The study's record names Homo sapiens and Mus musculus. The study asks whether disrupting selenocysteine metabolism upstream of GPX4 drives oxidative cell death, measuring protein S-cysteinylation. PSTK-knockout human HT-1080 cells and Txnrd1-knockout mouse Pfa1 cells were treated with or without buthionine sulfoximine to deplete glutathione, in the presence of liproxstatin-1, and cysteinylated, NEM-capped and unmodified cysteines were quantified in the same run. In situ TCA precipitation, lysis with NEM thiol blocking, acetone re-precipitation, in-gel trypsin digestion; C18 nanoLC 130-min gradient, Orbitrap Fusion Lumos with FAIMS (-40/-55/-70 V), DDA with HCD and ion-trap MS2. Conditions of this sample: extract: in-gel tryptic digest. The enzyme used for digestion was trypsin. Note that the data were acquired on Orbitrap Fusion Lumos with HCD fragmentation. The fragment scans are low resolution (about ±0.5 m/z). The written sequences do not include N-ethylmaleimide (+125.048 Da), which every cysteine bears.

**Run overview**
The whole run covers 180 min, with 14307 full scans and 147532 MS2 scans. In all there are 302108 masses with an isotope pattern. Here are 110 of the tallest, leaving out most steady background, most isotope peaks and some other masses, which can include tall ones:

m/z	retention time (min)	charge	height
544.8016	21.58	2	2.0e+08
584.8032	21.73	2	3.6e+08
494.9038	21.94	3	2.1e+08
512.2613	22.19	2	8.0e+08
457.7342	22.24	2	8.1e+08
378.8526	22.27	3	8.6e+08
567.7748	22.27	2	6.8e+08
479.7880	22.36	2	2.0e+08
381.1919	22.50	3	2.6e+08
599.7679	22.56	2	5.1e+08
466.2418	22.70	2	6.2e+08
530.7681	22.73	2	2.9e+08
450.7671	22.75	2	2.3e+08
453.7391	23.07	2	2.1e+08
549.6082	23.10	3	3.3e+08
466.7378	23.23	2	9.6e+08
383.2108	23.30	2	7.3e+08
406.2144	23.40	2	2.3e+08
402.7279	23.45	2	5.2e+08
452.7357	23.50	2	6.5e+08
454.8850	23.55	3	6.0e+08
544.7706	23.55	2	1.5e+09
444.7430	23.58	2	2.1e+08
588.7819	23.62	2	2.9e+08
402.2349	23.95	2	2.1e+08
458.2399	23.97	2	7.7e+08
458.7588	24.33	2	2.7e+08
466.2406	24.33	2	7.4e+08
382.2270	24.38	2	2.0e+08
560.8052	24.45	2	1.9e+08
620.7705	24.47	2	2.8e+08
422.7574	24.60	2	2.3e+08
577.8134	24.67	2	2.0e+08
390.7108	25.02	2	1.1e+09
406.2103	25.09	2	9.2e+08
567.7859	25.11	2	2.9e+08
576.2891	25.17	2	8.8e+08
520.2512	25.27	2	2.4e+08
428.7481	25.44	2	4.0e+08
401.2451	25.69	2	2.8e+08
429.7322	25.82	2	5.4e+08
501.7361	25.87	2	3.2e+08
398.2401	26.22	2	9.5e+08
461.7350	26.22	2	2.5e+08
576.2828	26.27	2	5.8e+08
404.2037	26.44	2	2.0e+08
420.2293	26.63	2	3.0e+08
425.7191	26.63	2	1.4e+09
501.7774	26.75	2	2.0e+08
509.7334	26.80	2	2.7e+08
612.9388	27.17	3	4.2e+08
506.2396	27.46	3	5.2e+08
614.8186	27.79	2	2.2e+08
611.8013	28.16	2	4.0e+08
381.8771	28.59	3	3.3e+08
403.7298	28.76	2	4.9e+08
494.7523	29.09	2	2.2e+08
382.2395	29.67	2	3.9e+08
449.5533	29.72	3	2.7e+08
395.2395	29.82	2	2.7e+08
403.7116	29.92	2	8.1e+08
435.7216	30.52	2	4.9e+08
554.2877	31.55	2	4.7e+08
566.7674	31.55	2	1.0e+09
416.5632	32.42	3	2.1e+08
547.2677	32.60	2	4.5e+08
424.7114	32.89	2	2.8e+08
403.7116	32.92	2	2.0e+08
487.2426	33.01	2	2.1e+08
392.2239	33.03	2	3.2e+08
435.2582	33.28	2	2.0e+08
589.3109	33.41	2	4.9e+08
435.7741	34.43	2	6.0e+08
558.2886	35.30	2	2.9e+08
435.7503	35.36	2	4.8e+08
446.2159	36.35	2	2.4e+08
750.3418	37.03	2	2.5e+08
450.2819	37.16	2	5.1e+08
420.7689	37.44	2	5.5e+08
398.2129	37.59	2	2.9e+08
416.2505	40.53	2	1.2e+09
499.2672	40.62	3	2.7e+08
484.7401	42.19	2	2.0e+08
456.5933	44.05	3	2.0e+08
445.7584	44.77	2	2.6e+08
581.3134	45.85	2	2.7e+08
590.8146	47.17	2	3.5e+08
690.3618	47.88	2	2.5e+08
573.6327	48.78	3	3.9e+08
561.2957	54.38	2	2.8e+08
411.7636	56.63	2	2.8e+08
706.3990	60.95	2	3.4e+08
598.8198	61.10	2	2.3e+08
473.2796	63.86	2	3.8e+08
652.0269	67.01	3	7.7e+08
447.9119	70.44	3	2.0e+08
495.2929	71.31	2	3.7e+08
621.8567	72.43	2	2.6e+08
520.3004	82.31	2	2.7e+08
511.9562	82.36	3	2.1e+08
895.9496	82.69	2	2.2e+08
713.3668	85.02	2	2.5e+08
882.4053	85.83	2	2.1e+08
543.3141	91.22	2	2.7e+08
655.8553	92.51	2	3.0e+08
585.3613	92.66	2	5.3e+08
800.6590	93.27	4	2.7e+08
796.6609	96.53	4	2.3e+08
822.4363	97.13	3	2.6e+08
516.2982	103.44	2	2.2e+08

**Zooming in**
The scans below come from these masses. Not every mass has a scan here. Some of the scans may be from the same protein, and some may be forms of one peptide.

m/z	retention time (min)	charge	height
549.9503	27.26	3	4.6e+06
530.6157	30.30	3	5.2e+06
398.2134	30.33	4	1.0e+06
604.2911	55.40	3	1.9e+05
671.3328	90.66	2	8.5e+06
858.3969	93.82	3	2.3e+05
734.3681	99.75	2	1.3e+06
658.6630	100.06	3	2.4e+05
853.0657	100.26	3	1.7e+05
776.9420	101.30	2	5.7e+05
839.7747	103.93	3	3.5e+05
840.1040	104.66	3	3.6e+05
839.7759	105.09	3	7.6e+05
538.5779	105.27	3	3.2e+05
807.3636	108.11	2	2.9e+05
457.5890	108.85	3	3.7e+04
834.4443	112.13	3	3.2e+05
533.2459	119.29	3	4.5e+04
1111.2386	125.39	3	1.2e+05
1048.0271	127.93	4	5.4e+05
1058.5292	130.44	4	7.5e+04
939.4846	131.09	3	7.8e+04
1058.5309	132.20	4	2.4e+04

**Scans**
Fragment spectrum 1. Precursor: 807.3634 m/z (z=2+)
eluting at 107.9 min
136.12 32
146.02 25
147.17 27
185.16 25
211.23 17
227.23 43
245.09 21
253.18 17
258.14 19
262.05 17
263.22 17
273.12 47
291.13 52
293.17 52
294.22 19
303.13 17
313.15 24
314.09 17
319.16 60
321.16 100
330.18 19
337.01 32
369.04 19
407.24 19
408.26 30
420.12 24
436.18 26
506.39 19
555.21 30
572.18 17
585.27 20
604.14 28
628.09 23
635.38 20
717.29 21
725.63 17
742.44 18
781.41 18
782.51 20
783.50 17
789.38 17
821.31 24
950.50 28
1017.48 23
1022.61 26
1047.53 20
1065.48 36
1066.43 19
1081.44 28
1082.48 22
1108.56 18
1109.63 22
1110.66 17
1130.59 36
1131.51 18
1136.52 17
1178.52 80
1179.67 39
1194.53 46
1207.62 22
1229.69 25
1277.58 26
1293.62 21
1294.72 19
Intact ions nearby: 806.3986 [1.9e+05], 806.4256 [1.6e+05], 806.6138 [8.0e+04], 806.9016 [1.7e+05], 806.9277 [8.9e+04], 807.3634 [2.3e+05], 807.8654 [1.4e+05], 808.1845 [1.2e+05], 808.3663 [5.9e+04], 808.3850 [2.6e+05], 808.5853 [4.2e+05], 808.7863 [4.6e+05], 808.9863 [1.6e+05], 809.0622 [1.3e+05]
Leading candidate: (ac)-M(ox)FVLDEADEMLSR
Reliability: 0.80
Source protein: Eukaryotic initiation factor 4A-I (EIF4A1, P60842, Homo sapiens) (or a close relative), if the peptide is right
Assignments:
245.09 → y2-NH3
262.05 → y2
319.16 → b2-H2O
337.01 → b2
408.26 → a3
436.18 → b3
506.39 → y4
635.38 → y5
821.31 → y7
950.50 → y8
1065.48 → y9
1066.43 → y9+i
1108.56 → b9
1178.52 → y10
1179.67 → y10+i
1277.58 → y11

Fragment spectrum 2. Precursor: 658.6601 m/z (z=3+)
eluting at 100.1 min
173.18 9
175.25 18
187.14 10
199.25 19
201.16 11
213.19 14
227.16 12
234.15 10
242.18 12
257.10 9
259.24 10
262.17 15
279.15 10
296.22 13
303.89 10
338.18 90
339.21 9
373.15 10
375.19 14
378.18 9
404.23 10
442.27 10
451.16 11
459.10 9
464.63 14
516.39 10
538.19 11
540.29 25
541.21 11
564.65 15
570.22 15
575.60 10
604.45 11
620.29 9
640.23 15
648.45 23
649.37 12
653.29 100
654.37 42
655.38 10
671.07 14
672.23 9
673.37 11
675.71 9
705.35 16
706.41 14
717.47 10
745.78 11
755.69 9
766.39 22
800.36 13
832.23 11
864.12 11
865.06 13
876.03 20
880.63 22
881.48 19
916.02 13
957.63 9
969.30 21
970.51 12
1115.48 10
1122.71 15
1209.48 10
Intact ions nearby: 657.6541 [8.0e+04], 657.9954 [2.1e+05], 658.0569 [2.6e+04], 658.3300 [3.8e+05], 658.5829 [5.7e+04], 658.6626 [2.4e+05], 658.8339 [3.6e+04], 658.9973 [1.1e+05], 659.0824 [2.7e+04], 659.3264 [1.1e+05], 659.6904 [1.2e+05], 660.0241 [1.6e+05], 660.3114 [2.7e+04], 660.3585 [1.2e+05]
Leading candidate: ISIQQFTEM(ox)NLLSDYR
Reliability: 0.99
Source protein: Box C/D snoRNA protein 1 (ZNHIT6, Q9NWK9, Homo sapiens)
Assignments:
173.18 → a2
175.25 → y1
201.16 → b2
227.16 → y3^2
296.22 → b3-H2O
338.18 → y2
442.27 → b4
540.29 → y4
541.21 → y4+i
570.22 → b5
653.29 → y5
654.37 → y5+i
717.47 → b6
766.39 → y6
800.36 → b7-H2O
880.63 → y7

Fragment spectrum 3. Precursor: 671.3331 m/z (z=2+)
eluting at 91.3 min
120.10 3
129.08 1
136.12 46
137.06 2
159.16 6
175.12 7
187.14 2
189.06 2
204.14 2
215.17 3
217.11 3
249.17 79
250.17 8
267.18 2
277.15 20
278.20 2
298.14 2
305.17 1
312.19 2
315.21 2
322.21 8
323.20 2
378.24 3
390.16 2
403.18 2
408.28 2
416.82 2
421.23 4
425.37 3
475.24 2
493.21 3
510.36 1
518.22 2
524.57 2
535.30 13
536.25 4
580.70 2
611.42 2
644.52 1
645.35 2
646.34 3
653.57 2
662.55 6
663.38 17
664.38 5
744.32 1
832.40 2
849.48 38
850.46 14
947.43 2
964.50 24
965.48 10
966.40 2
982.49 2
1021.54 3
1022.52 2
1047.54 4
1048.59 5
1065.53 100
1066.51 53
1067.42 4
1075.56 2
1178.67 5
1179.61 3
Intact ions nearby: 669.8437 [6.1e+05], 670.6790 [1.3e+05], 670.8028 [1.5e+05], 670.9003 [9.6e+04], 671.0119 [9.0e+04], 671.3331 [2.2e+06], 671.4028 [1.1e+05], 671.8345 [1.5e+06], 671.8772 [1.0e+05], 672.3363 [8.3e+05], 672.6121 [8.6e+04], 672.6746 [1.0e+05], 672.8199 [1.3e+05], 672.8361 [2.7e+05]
Leading candidate: YITDWQNVFR
Reliability: 0.99
Source protein: Programmed cell death protein 6 (PDCD6, O75340, Homo sapiens)
Assignments:
120.10 → Imm-F
159.16 → Imm-W
175.12 → y1
249.17 → a2
277.15 → b2
322.21 → y2
378.24 → b3
403.18 → y3-H2O
421.23 → y3
425.37 → y6^2
475.24 → b4-H2O
493.21 → b4
535.30 → y4
536.25 → y4+i
645.35 → y5-H2O
646.34 → y5-NH3
662.55 → precursor-H2O^2
663.38 → y5
664.38 → y5+i
849.48 → y6
850.46 → y6+i
964.50 → y7
965.48 → y7+i
1047.54 → y8-H2O
1048.59 → y8-NH3
1065.53 → y8
1066.51 → y8+i
1178.67 → y9
1179.61 → y9+i

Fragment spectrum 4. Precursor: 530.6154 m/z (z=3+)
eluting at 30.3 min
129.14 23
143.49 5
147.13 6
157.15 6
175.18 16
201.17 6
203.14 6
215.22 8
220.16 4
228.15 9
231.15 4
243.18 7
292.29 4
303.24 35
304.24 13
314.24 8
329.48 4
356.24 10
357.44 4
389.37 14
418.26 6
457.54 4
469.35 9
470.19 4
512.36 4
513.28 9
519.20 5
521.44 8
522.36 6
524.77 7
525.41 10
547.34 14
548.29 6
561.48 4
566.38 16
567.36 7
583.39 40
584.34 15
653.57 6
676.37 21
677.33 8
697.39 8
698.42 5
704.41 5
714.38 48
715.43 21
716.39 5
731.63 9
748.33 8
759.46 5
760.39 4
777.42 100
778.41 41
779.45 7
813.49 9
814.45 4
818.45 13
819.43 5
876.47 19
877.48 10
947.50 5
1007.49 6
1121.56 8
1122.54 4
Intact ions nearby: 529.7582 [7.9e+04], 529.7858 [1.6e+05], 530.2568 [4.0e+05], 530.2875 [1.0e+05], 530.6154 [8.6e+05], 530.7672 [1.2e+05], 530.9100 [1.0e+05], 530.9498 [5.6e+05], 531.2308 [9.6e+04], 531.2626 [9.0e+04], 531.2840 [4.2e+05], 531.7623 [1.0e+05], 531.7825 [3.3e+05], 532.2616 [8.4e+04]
Leading candidate: KGVAINMVTEEDKR
Reliability: 0.99
Source protein: Eukaryotic initiation factor 4A-I (EIF4A1, P60842, Homo sapiens)
Assignments:
157.15 → y1-H2O
175.18 → y1
292.29 → b6^2
303.24 → y2
356.24 → b4
389.37 → y6^2
418.26 → y3
469.35 → b5
513.28 → b10-H2O^2
547.34 → y4
548.29 → y4+i
561.48 → y9^2
566.38 → b6-NH3
567.36 → b6-NH3+i
583.39 → b6
584.34 → b6+i
653.57 → y11^2
676.37 → y5
677.33 → y5+i
697.39 → b7-NH3
698.42 → b7-NH3+i
714.38 → b7
715.43 → b7+i
731.63 → y13^2
759.46 → y6-H2O
777.42 → y6
778.41 → y6+i
813.49 → b8
814.45 → b8+i
876.47 → y7
877.48 → y7+i
1007.49 → y8
1121.56 → y9
1122.54 → y9+i

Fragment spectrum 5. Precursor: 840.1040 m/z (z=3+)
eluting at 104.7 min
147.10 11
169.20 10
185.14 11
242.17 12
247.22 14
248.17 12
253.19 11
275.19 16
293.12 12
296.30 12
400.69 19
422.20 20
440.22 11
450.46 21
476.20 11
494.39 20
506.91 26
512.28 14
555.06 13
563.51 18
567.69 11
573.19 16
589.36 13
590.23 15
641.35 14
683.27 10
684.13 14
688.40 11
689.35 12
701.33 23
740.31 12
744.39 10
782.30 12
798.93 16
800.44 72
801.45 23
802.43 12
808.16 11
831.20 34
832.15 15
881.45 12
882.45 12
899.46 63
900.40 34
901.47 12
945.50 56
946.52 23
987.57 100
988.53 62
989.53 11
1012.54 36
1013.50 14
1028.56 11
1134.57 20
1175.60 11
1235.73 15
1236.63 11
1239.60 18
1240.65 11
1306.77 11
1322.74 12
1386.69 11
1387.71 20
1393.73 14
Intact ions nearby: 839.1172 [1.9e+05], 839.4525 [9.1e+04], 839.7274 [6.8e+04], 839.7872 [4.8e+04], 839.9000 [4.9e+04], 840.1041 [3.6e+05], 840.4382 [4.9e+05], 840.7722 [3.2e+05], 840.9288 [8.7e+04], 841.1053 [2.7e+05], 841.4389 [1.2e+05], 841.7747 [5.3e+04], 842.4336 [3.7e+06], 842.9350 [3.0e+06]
Leading candidate: (carb)-LNSNTQVVLLSATM(ox)PSDVLEVTK
Reliability: 0.60
Source protein: Eukaryotic initiation factor 4A-I (EIF4A1, P60842, Homo sapiens), if the peptide is right
Assignments:
147.10 → y1
248.17 → y2
253.19 → b2-H2O
476.20 → y4
494.39 → y9^2
573.19 → b5
589.36 → y5
683.27 → b6-H2O
688.40 → y6
701.33 → b6
782.30 → b7-H2O
800.44 → b7
801.45 → b7+i
881.45 → b8-H2O
882.45 → b8-NH3
899.46 → b8
900.40 → b8+i
987.57 → y9
988.53 → y9+i
1012.54 → b9
1013.50 → b9+i
1134.57 → y10
1235.73 → y11
1236.63 → y11+i
1306.77 → y12
1393.73 → y13

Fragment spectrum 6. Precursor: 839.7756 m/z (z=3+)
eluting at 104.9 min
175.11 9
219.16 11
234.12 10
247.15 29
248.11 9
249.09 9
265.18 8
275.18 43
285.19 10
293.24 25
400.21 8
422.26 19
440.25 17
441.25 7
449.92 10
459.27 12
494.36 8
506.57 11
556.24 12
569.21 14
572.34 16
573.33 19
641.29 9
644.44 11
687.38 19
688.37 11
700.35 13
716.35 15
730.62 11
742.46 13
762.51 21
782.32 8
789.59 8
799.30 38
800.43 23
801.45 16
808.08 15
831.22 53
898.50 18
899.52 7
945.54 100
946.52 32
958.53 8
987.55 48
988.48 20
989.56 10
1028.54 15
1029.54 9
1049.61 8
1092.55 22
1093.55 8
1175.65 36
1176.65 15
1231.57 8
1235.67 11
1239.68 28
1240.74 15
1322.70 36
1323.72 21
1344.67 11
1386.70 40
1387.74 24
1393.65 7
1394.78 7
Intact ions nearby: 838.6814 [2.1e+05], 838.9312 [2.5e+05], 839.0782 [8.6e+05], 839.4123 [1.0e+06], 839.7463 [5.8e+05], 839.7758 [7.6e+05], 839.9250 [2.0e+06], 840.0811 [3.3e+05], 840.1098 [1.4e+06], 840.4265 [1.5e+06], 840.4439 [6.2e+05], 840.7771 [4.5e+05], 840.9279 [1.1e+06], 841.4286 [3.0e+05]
Leading candidate: (ac)-LNSNTQVVLLSATM(ox)PSDVLEVTK
Reliability: 0.40
Source protein: Eukaryotic initiation factor 4A-I (EIF4A1, P60842, Homo sapiens), if the peptide is right
Assignments:
400.21 → b7^2
459.27 → y4-NH3
494.36 → y9^2
572.34 → b5
700.35 → b6
782.32 → b7-NH3
799.30 → b7
800.43 → b7+i
898.50 → b8
899.52 → b8+i
987.55 → y9
988.48 → y9+i
1235.67 → y11
1393.65 → y13
1394.78 → y13+i

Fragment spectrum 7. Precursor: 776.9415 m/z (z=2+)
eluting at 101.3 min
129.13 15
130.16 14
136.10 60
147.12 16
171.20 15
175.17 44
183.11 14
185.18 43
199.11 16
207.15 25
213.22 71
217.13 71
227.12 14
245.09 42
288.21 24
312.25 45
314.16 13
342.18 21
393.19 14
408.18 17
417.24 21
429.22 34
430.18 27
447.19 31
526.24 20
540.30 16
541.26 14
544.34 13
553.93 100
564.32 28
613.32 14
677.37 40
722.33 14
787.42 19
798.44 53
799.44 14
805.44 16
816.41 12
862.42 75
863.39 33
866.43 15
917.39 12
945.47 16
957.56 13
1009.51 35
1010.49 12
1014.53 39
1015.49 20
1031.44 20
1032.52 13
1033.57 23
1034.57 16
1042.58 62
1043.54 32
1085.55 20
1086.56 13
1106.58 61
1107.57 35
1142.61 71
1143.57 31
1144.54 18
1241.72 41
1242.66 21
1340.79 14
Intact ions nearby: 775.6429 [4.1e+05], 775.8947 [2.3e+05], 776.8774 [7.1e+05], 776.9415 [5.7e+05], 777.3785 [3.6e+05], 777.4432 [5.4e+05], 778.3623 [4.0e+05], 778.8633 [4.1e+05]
Leading candidate: VLVVGAGGIGCELLK
Reliability: 0.99
Source protein: SUMO-activating enzyme subunit 2 (UBA2, Q9UBT2, Homo sapiens)
Assignments:
129.13 → y1-H2O
147.12 → y1
185.18 → a2
213.22 → b2
312.25 → b3
787.42 → y6
805.44 → b10-H2O
957.56 → y8
1014.53 → y9
1015.49 → y9+i
1033.57 → b11-H2O
1034.57 → b11-H2O+i
1085.55 → y10
1086.56 → y10+i
1142.61 → y11
1143.57 → y11+i
1241.72 → y12
1242.66 → y12+i
1340.79 → y13

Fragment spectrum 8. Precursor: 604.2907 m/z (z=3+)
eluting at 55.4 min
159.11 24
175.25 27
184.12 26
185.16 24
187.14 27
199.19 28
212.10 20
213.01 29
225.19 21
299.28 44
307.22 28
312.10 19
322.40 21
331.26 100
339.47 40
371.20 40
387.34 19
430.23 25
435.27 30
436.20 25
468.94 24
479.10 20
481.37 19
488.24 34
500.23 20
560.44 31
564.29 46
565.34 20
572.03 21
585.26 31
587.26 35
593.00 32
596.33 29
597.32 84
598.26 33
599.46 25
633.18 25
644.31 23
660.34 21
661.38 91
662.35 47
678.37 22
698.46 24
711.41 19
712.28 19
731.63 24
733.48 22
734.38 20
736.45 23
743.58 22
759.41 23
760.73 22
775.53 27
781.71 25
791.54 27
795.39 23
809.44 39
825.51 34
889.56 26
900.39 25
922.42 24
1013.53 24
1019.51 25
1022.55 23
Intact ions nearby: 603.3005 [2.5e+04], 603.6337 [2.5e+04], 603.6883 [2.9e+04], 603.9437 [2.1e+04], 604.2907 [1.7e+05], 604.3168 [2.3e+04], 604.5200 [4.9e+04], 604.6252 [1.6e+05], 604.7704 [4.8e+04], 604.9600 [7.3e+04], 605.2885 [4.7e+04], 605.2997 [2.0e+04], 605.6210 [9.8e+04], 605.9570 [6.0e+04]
Leading candidate: NPEISHMLNNPELM(ox)R
Reliability: 0.98
Source protein: Ubiquilin-4 (UBQLN4, Q9NRR5, Homo sapiens)
Assignments:
175.25 → y1
184.12 → a2
212.10 → b2
331.26 → y5^2
435.27 → y3
564.29 → y4
565.34 → y4+i
660.34 → b6-H2O
661.38 → y5
662.35 → y5+i
678.37 → b6
775.53 → y6
809.44 → b7
889.56 → y7
922.42 → b8

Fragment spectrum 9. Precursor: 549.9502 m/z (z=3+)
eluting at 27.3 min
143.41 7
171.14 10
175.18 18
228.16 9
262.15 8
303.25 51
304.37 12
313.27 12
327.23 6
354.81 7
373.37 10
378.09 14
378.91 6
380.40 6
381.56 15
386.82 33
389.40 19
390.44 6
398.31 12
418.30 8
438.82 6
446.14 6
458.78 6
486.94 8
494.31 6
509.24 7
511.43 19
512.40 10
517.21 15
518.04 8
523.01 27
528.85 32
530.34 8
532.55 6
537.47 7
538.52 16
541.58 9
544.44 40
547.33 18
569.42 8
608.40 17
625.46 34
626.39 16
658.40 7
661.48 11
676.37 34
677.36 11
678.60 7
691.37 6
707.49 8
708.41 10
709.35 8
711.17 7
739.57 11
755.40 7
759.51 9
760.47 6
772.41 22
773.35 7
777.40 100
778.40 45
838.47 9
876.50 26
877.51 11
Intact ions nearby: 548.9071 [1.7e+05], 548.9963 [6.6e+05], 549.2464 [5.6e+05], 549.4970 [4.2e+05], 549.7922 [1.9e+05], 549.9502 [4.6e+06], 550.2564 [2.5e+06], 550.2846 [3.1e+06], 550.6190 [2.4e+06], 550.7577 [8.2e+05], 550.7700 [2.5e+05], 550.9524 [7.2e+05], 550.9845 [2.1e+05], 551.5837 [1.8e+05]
Relative to scan 4, this peptide measures about 58.00 Da heavier. Recurring here: that scan's y1, y2, y3, y4, y5, y6, y6^2 and y7. Moved by the same mass: scan 4's b7 to 772.41.
Leading candidate: (ac)-KGVAINM(ox)VTEEDKR
Reliability: 0.90
Source protein: Eukaryotic initiation factor 4A-I (EIF4A1, P60842, Homo sapiens)
Assignments:
171.14 → b1
175.18 → y1
228.16 → b2
303.25 → y2
313.27 → b6^2
327.23 → b3
386.82 → b7^2
389.40 → y6^2
398.31 → b4
418.30 → y3
438.82 → y7^2
486.94 → b9^2
494.31 → b5-NH3
511.43 → b5
530.34 → y4-NH3
547.33 → y4
569.42 → y9^2
608.40 → b6-NH3
625.46 → b6
626.39 → b6+i
658.40 → y5-H2O
661.48 → y11^2
676.37 → y5
677.36 → y5+i
711.17 → y12^2
739.57 → y13^2
755.40 → b7-NH3
772.41 → b7
773.35 → b7+i
777.40 → y6
778.40 → y6+i
876.50 → y7
877.51 → y7+i

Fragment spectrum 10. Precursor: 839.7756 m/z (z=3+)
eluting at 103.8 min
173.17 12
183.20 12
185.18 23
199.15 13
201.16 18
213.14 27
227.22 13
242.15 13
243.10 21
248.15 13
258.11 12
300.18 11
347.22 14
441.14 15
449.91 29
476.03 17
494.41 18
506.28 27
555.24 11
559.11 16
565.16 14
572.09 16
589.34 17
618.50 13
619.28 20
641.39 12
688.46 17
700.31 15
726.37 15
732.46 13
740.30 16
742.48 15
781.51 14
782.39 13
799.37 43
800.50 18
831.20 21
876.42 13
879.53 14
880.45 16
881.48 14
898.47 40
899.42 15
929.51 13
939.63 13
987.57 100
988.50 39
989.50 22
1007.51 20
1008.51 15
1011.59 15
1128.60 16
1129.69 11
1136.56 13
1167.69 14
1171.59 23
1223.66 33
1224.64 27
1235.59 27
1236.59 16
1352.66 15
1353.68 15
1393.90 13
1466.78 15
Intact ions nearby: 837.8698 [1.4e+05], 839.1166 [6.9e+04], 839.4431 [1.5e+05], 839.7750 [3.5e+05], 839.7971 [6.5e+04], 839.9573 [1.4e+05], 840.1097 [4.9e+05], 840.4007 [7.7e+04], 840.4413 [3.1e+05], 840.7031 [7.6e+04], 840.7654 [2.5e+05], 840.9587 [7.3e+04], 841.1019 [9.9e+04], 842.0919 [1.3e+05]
Leading candidate: (ac)-LNSNTQVVLLSATM(ox)PSDVLEVTK
Reliability: 0.65
Source protein: Eukaryotic initiation factor 4A-I (EIF4A1, P60842, Homo sapiens), if the peptide is right
Assignments:
242.15 → a2
248.15 → y2
347.22 → y3
494.41 → y9^2
555.24 → b5-NH3
589.34 → y5
618.50 → y11^2
688.46 → y6
700.31 → b6
799.37 → b7
800.50 → b7+i
880.45 → b8-H2O
898.47 → b8
899.42 → b8+i
987.57 → y9
988.50 → y9+i
1011.59 → b9
1235.59 → y11
1236.59 → y11+i

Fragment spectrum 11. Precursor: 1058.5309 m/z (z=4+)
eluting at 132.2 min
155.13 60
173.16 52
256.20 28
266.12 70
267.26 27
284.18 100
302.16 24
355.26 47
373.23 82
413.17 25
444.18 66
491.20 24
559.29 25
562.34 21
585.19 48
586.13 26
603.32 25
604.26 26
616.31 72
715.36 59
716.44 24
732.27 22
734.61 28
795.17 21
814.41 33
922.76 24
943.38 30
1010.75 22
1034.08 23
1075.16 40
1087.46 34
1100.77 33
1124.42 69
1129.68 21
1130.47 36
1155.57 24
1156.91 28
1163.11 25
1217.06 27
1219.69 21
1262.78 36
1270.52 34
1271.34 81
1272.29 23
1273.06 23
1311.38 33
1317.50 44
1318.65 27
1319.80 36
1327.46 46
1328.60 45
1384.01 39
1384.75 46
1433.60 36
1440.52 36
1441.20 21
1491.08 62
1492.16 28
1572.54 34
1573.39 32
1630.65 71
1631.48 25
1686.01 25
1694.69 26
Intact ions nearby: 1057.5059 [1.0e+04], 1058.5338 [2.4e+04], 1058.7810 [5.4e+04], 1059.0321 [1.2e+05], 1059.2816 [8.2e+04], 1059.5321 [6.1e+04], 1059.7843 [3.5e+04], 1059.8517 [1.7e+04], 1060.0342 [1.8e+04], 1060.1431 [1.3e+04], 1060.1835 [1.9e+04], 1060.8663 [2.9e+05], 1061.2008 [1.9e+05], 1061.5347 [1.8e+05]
Leading candidate: (ac)-LQADDFLQDYTLLINILHSEDLGKDVEFEVVGDAPEK
Reliability: 0.85
Source protein: SUMO-activating enzyme subunit 2 (UBA2, Q9UBT2, Homo sapiens)
Assignments:
256.20 → a2
266.12 → b2-H2O
284.18 → b2
355.26 → b3
373.23 → y3
444.18 → y4
559.29 → y5
585.19 → b5
616.31 → y6
715.36 → y7
716.44 → y7+i
732.27 → b6
814.41 → y8
943.38 → y9
1100.77 → y20^2
1129.68 → y30^3
1156.91 → y21^2
1219.69 → y11
1270.52 → y23^2
1318.65 → y12
1327.46 → y24^2
1384.01 → y25^2
1433.60 → y13
1440.52 → y26^2
1491.08 → y27^2
1572.54 → y28^2

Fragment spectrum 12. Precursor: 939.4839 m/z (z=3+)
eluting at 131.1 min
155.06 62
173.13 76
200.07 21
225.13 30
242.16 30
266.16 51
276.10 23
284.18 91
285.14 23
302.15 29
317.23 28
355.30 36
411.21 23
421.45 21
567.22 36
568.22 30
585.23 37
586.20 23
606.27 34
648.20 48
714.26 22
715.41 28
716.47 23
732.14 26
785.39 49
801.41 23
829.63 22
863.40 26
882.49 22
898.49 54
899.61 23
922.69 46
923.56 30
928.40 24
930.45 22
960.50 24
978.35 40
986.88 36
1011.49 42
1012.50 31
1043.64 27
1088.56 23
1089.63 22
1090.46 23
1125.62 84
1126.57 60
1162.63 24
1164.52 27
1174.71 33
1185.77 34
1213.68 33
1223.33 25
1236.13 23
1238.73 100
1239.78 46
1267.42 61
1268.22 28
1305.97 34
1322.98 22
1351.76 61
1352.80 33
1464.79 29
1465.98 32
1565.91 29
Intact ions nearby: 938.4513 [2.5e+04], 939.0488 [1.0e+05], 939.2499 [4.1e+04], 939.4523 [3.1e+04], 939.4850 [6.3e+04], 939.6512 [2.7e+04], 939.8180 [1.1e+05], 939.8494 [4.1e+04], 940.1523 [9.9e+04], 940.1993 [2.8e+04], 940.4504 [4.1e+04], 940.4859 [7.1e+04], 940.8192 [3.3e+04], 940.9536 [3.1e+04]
Leading candidate: (ac)-LQADDFLQDYTLLINILHSEDLGK
Reliability: 0.45
Source protein: SUMO-activating enzyme subunit 2 (UBA2, Q9UBT2, Homo sapiens), if the peptide is right
Assignments:
266.16 → b2-H2O
284.18 → b2
317.23 → y3
355.30 → b3
567.22 → b5-H2O
585.23 → b5
648.20 → y6
714.26 → b6-H2O
785.39 → y7
898.49 → y8
899.61 → y8+i
922.69 → y16^2
986.88 → y17^2
1011.49 → y9
1012.50 → y9+i
1088.56 → b9
1125.62 → y10
1126.57 → y10+i
1238.73 → y11
1239.78 → y11+i
1267.42 → y22^2
1351.76 → y12
1352.80 → y12+i
1464.79 → y13
1465.98 → y13+i
1565.91 → y14

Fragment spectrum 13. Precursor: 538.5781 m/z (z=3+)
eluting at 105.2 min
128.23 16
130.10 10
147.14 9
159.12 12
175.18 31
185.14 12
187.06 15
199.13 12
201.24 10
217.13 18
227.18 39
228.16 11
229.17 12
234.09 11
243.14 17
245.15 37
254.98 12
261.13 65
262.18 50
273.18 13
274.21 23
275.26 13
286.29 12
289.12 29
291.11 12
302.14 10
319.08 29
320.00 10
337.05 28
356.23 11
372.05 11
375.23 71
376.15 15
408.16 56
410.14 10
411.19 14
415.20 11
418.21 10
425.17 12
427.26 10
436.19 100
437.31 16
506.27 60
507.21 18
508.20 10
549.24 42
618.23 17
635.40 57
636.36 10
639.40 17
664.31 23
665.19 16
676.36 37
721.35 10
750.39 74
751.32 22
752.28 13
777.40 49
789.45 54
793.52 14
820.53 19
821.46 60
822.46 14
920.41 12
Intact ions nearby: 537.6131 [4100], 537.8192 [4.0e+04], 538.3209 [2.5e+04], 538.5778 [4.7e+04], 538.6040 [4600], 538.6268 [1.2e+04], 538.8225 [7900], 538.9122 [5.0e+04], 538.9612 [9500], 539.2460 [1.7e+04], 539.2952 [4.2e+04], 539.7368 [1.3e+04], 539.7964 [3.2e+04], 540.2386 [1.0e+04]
Leading candidate: (ac)-M(ox)FVLDEADEMLSR
Reliability: 0.75
Source protein: Eukaryotic initiation factor 4A-I (EIF4A1, P60842, Homo sapiens) (or a close relative), if the peptide is right
Assignments:
175.18 → y1
245.15 → y2-NH3
262.18 → y2
319.08 → b2-H2O
337.05 → b2
375.23 → y3
376.15 → y3+i
408.16 → a3
411.19 → y7^2
418.21 → b3-H2O
436.19 → b3
437.31 → b3+i
506.27 → y4
507.21 → y4+i
549.24 → b4
635.40 → y5
636.36 → y5+i
639.40 → y11^2
664.31 → b5
750.39 → y6
751.32 → y6+i
821.46 → y7
822.46 → y7+i

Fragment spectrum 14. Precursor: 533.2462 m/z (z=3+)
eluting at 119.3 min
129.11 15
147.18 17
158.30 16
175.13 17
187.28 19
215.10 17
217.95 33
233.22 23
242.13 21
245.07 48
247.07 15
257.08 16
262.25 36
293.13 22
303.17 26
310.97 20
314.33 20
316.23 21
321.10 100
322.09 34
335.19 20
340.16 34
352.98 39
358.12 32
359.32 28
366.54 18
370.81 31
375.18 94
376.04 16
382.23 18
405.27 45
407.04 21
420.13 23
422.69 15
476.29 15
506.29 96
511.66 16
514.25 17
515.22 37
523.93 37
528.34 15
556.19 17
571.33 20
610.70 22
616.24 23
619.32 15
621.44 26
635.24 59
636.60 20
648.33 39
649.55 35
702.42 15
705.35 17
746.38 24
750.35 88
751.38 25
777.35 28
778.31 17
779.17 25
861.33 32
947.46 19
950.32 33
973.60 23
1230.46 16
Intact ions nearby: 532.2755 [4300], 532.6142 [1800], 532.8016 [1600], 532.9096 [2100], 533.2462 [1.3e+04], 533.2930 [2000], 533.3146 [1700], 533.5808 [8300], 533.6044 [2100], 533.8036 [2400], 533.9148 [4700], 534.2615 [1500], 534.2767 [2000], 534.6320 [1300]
Leading candidate: (ac)-MFVLDEADEMLSR
Reliability: 0.80
Source protein: Eukaryotic initiation factor 4A-I (EIF4A1, P60842, Homo sapiens) (or a close relative), if the peptide is right
Assignments:
175.13 → y1
262.25 → y2
293.13 → a2
303.17 → b2-H2O
321.10 → b2
375.18 → y3
376.04 → y3+i
420.13 → b3
506.29 → y4
515.22 → b4-H2O
635.24 → y5
648.33 → b5
750.35 → y6
751.38 → y6+i
777.35 → b6
778.31 → b6+i
950.32 → y8

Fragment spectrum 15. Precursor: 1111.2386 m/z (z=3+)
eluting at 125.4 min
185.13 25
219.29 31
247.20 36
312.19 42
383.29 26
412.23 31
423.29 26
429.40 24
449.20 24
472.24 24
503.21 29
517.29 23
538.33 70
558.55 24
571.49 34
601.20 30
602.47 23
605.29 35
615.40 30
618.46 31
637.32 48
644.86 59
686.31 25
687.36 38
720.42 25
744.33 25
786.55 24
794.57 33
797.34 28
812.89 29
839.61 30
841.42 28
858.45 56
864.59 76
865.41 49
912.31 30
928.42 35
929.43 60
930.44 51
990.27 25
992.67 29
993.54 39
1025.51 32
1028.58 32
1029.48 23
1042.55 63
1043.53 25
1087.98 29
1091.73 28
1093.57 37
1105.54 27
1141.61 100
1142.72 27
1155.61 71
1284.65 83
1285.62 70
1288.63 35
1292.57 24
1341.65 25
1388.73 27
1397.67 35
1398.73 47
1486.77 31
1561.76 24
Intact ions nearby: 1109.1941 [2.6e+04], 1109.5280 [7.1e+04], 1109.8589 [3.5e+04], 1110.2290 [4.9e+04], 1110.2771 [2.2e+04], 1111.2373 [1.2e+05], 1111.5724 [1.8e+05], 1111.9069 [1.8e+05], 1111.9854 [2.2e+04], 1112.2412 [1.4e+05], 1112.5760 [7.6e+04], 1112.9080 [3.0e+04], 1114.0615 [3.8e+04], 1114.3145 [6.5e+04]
Leading candidate: NKNPFQEAIVFVVGGGNYIEYQNLVDYIK
Reliability: 0.99
Source protein: Sec1 family domain-containing protein 1 (SCFD1, Q8WVM8, Homo sapiens)
Assignments:
423.29 → y3
538.33 → y4
571.49 → b10^2
601.20 → b5
637.32 → y5
644.86 → b11^2
744.33 → b13^2
841.42 → b7-NH3
858.45 → b7
864.59 → y7
865.41 → y7+i
929.43 → b8
992.67 → y8
1025.51 → b9-NH3
1042.55 → b9
1043.53 → b9+i
1105.54 → precursor-H2O^3
1141.61 → b10
1142.72 → b10+i
1155.61 → y9
1284.65 → y10
1285.62 → y10+i
1288.63 → b11
1388.73 → b25-H2O^2
1397.67 → y11 or b25^2
1486.77 → b13

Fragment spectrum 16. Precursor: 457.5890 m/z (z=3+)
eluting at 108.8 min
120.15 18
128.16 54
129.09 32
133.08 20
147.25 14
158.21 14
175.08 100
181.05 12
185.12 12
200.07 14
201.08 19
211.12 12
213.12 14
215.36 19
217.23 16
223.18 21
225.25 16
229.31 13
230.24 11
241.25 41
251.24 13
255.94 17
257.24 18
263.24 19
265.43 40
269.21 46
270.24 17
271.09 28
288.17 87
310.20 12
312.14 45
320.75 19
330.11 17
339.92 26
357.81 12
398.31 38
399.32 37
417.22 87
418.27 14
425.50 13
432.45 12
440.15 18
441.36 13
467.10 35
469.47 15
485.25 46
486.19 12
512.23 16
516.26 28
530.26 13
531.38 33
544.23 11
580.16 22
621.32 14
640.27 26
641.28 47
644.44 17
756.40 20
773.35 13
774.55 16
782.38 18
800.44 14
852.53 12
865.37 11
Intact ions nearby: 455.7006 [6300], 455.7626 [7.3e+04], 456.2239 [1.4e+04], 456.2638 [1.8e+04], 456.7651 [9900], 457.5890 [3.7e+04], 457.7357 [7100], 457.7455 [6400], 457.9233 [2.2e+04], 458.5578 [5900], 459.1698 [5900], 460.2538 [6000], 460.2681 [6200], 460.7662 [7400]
Leading candidate: no reliable match

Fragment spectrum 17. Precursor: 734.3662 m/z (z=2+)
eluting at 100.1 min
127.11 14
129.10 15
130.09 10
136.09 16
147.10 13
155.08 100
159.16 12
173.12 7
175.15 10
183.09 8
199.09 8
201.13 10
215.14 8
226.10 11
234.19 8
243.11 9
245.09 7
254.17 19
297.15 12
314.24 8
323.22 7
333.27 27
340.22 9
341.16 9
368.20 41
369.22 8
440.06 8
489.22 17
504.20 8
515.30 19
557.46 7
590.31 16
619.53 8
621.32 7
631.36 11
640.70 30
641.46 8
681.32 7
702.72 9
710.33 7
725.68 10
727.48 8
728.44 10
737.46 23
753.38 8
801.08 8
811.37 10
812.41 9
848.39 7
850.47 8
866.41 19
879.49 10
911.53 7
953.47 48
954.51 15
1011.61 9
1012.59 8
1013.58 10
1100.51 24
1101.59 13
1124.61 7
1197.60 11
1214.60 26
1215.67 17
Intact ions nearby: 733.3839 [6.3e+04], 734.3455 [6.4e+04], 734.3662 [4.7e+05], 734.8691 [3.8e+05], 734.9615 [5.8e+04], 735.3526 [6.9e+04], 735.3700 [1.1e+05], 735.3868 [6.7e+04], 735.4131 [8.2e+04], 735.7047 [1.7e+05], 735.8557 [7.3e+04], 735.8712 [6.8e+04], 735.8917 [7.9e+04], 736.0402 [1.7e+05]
Leading candidate: (+26)-AGVNFSEFTGVWK
Reliability: 0.90
Source protein: Programmed cell death protein 6 (PDCD6, O75340, Homo sapiens)
Assignments:
127.11 → a2
129.10 → y1-H2O
147.10 → y1
155.08 → b2
159.16 → Imm-W
226.10 → a3
254.17 → b3
333.27 → y2
340.22 → a4
368.20 → b4
489.22 → y4
515.30 → b5
590.31 → y5
737.46 → y6
848.39 → y7-H2O
850.47 → a8
866.41 → y7
953.47 → y8
954.51 → y8+i
1100.51 → y9
1101.59 → y9+i
1197.60 → y10-NH3
1214.60 → y10
1215.67 → y10+i

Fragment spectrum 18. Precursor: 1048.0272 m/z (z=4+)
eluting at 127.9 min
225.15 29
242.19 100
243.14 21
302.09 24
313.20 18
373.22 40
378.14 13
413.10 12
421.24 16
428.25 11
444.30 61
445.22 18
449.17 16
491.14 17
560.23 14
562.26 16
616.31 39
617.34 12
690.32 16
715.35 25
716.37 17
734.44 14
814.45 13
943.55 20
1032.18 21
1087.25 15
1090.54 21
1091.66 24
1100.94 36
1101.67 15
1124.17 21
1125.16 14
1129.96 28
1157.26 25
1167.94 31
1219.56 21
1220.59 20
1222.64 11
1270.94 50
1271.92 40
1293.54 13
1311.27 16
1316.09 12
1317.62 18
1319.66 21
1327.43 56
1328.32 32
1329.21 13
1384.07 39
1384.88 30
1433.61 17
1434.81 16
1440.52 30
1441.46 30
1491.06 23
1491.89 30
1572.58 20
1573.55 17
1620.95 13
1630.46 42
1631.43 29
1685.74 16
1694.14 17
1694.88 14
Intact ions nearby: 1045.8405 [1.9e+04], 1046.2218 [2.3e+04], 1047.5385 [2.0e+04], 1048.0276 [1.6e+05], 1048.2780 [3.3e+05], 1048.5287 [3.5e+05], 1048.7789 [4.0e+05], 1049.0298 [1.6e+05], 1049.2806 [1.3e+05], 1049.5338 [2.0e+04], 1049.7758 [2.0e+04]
Compared with scan 11, the neutral mass is about 42.01 Da lighter. The peaks in common include scan 11's y21^2, y23^2, y24^2, y25^2, y26^2, y27^2, y28^2 and y30^3. Moved by the same mass: scan 11's b2 to 242.19, b3 to 313.20, b6 to 690.32.
Leading candidate: LQADDFLQDYTLLINILHSEDLGKDVEFEVVGDAPEK
Reliability: 0.99
Source protein: SUMO-activating enzyme subunit 2 (UBA2, Q9UBT2, Homo sapiens)
Assignments:
225.15 → b2-NH3
242.19 → b2
313.20 → b3
373.22 → y3
428.25 → b4
444.30 → y4
445.22 → y4+i
616.31 → y6
617.34 → y6+i
690.32 → b6
715.35 → y7
814.45 → y8
943.55 → y9
1032.18 → y19^2
1087.25 → y29^3
1090.54 → y10
1091.66 → y20-H2O^2
1100.94 → y20^2
1129.96 → y30^3
1157.26 → y21^2
1219.56 → y11
1220.59 → y11+i
1270.94 → y23^2
1293.54 → b11-NH3
1327.43 → y24^2
1384.07 → y25^2
1433.61 → y13
1440.52 → y26^2
1491.06 → y27^2
1572.58 → y28^2
1620.95 → y29-H2O^2
1694.14 → y30^2

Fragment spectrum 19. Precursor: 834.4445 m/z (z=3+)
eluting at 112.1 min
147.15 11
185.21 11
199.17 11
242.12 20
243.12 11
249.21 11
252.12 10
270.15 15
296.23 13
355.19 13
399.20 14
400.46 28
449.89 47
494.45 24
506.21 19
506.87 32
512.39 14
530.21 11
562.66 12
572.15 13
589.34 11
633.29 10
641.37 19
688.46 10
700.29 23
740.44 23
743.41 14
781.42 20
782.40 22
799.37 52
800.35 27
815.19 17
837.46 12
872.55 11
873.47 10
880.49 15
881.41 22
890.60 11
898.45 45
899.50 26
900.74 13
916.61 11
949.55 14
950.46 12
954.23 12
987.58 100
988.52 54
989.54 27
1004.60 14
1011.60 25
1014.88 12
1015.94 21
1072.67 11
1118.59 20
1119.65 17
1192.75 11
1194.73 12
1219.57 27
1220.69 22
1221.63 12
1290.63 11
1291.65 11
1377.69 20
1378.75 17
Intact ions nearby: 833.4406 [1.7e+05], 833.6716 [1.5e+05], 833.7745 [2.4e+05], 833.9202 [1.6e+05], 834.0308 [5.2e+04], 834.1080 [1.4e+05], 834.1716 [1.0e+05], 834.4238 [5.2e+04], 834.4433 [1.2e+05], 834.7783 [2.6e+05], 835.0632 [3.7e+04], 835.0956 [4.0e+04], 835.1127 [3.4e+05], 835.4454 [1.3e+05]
Leading candidate: (ac)-LNSNTQVVLLSATMPSDVLEVTK
Reliability: 0.60
Source protein: Eukaryotic initiation factor 4A-I (EIF4A1, P60842, Homo sapiens), if the peptide is right
Assignments:
147.15 → y1
242.12 → a2
252.12 → b2-H2O
270.15 → b2
449.89 → b8^2
494.45 → y9^2
589.34 → y5
688.46 → y6
700.29 → b6
781.42 → b7-H2O
782.40 → b7-NH3
799.37 → b7
800.35 → b7+i
880.49 → b8-H2O
881.41 → b8-NH3
890.60 → y8
898.45 → b8
899.50 → b8+i
987.58 → y9
988.52 → y9+i
1004.60 → b19-H2O^2
1011.60 → b9
1015.94 → y19^2
1118.59 → y10
1119.65 → y10+i
1219.57 → y11
1220.69 → y11+i
1290.63 → y12
1291.65 → y12+i
1377.69 → y13
1378.75 → y13+i

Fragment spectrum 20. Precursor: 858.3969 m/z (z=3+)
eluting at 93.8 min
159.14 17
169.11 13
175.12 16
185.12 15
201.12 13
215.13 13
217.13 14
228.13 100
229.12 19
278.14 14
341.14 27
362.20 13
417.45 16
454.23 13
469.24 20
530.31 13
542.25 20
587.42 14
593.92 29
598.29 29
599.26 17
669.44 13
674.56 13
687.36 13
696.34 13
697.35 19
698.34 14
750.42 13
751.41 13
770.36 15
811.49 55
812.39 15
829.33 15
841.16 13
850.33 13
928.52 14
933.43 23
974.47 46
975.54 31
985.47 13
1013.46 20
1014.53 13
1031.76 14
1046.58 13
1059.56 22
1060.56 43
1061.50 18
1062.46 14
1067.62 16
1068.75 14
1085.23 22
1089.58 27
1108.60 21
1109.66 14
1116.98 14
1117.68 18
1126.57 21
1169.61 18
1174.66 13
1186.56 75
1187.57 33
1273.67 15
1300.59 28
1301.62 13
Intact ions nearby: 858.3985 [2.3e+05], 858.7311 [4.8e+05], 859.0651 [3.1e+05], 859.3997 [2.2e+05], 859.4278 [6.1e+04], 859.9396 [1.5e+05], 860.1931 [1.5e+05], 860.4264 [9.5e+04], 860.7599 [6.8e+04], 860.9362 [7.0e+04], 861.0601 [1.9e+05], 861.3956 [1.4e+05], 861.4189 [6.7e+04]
Leading candidate: (ac)-ANIVAYHDSIM(ox)NPDYNVEFFR
Reliability: 0.75
Source protein: SUMO-activating enzyme subunit 2 (UBA2, Q9UBT2, Homo sapiens), if the peptide is right
Assignments:
175.12 → y1
228.13 → b2
341.14 → b3
469.24 → y3
593.92 → y9^2
598.29 → y4
697.35 → y5
811.49 → y6 or b7
974.47 → y7
975.54 → y7+i
985.47 → a9
1013.46 → b9
1014.53 → b9+i
1067.62 → y17^2
1089.58 → y8
1116.98 → y18^2
1126.57 → b10 or b19^2
1186.56 → y9
1187.57 → y9+i
1273.67 → b11
1300.59 → y10
1301.62 → y10+i

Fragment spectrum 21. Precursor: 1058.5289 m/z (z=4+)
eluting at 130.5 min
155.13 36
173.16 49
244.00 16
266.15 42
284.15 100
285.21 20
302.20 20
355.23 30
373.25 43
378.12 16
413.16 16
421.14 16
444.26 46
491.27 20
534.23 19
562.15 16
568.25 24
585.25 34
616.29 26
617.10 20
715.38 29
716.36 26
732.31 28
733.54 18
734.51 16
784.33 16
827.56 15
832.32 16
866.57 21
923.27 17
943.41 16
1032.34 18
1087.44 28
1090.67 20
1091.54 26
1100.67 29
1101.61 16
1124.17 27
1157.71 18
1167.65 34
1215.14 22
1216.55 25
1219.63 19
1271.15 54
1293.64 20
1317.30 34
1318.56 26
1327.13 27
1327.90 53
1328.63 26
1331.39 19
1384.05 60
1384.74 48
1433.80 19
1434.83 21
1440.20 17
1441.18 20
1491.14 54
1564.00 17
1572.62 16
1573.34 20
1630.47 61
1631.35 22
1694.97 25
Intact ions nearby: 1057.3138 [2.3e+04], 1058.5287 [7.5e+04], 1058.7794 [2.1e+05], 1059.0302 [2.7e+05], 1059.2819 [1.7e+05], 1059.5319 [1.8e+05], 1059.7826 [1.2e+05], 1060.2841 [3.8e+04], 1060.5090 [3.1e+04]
Same precursor as scan 11, but 2 min earlier. Recurring here: that scan's y9, y11, y13, y20^2, y25^2, y26^2, y27^2 and y28^2.
Leading candidate: (ac)-LQADDFLQDYTLLINILHSEDLGKDVEFEVVGDAPEK
Reliability: 0.80
Source protein: SUMO-activating enzyme subunit 2 (UBA2, Q9UBT2, Homo sapiens), if the peptide is right
Assignments:
266.15 → b2-H2O
284.15 → b2
355.23 → b3
373.25 → y3
444.26 → y4
568.25 → b5-NH3
585.25 → b5
616.29 → y6
715.38 → y7
732.31 → b6
866.57 → y16^2
943.41 → y9
1032.34 → y19^2
1090.67 → y10
1100.67 → y20^2
1167.65 → y31^3
1216.55 → y32^3
1219.63 → y11
1384.05 → y25^2
1433.80 → y13
1440.20 → y26^2
1491.14 → y27^2
1572.62 → y28^2

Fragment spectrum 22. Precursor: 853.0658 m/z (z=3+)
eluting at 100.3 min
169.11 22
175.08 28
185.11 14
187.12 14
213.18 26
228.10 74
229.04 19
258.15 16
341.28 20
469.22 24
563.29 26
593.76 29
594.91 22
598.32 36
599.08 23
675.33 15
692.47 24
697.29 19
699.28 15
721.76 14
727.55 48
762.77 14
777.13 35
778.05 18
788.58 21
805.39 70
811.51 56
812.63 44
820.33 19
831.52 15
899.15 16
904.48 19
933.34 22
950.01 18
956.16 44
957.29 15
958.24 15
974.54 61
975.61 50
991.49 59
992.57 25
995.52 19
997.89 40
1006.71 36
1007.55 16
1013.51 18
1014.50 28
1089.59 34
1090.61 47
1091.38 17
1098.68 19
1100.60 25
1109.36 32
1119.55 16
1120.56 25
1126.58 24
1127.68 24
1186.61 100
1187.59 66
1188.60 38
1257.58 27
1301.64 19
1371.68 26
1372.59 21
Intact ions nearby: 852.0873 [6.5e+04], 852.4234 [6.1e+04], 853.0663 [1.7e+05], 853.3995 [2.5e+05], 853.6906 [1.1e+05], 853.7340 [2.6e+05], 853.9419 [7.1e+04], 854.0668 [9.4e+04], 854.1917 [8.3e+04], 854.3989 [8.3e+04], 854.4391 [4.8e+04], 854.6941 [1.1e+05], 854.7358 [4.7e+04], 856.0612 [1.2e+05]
Leading candidate: (ac)-ANIVAYHDSIMNPDYNVEFFR
Reliability: 0.75
Source protein: SUMO-activating enzyme subunit 2 (UBA2, Q9UBT2, Homo sapiens), if the peptide is right
Assignments:
175.08 → y1
228.10 → b2
341.28 → b3
469.22 → y3
598.32 → y4
697.29 → y5
811.51 → y6 or b7
974.54 → y7
995.52 → b9-H2O
1013.51 → b9
1089.59 → y8
1109.36 → y18^2
1126.58 → b10
1186.61 → y9
1187.59 → y9+i
1257.58 → b11
1371.68 → b12
1372.59 → b12+i

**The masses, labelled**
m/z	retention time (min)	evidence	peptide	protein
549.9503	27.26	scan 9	(ac)-KGVAINM(ox)VTEEDKR	EIF4A1
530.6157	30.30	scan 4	KGVAINMVTEEDKR	EIF4A1
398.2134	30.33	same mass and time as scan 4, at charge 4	KGVAINMVTEEDKR	EIF4A1
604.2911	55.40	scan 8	NPEISHMLNNPELM(ox)R	UBQLN4
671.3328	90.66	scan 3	YITDWQNVFR	PDCD6
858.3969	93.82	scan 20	(ac)-ANIVAYHDSIM(ox)NPDYNVEFFR (uncertain)	UBA2, if the peptide is right
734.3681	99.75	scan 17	(+26)-AGVNFSEFTGVWK	PDCD6
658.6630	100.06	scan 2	ISIQQFTEM(ox)NLLSDYR	ZNHIT6
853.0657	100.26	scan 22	(ac)-ANIVAYHDSIMNPDYNVEFFR (uncertain)	UBA2, if the peptide is right
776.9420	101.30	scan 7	VLVVGAGGIGCELLK	UBA2
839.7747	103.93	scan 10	(ac)-LNSNTQVVLLSATM(ox)PSDVLEVTK (uncertain)	EIF4A1, if the peptide is right
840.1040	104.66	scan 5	(carb)-LNSNTQVVLLSATM(ox)PSDVLEVTK (uncertain)	EIF4A1, if the peptide is right
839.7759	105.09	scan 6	(ac)-LNSNTQVVLLSATM(ox)PSDVLEVTK (only a guess)	EIF4A1, if the peptide is right
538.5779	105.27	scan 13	(ac)-M(ox)FVLDEADEMLSR (uncertain)	EIF4A1 (or a close relative), if the peptide is right
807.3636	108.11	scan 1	(ac)-M(ox)FVLDEADEMLSR (uncertain)	EIF4A1 (or a close relative), if the peptide is right
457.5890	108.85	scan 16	unassigned	-
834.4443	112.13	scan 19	(ac)-LNSNTQVVLLSATMPSDVLEVTK (uncertain)	EIF4A1, if the peptide is right
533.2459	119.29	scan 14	(ac)-MFVLDEADEMLSR (uncertain)	EIF4A1 (or a close relative), if the peptide is right
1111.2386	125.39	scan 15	NKNPFQEAIVFVVGGGNYIEYQNLVDYIK	SCFD1
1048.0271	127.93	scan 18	LQADDFLQDYTLLINILHSEDLGKDVEFEVVGDAPEK	UBA2
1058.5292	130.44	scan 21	(ac)-LQADDFLQDYTLLINILHSEDLGKDVEFEVVGDAPEK (uncertain)	UBA2, if the peptide is right
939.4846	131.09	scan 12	(ac)-LQADDFLQDYTLLINILHSEDLGK (only a guess)	UBA2, if the peptide is right
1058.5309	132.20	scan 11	(ac)-LQADDFLQDYTLLINILHSEDLGKDVEFEVVGDAPEK	UBA2

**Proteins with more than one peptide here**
- Scans 3 and 17: 2 peptides of Programmed cell death protein 6 (PDCD6, O75340, Homo sapiens). These scans cover residues 78-100 of its 191 residues.
- Scans 7, 11 and 18: 2 peptides of SUMO-activating enzyme subunit 2 (UBA2, Q9UBT2, Homo sapiens). These scans cover residues 20-34 and 517-553 of its 640 residues. Scans 12, 20, 21 and 22 may belong here too.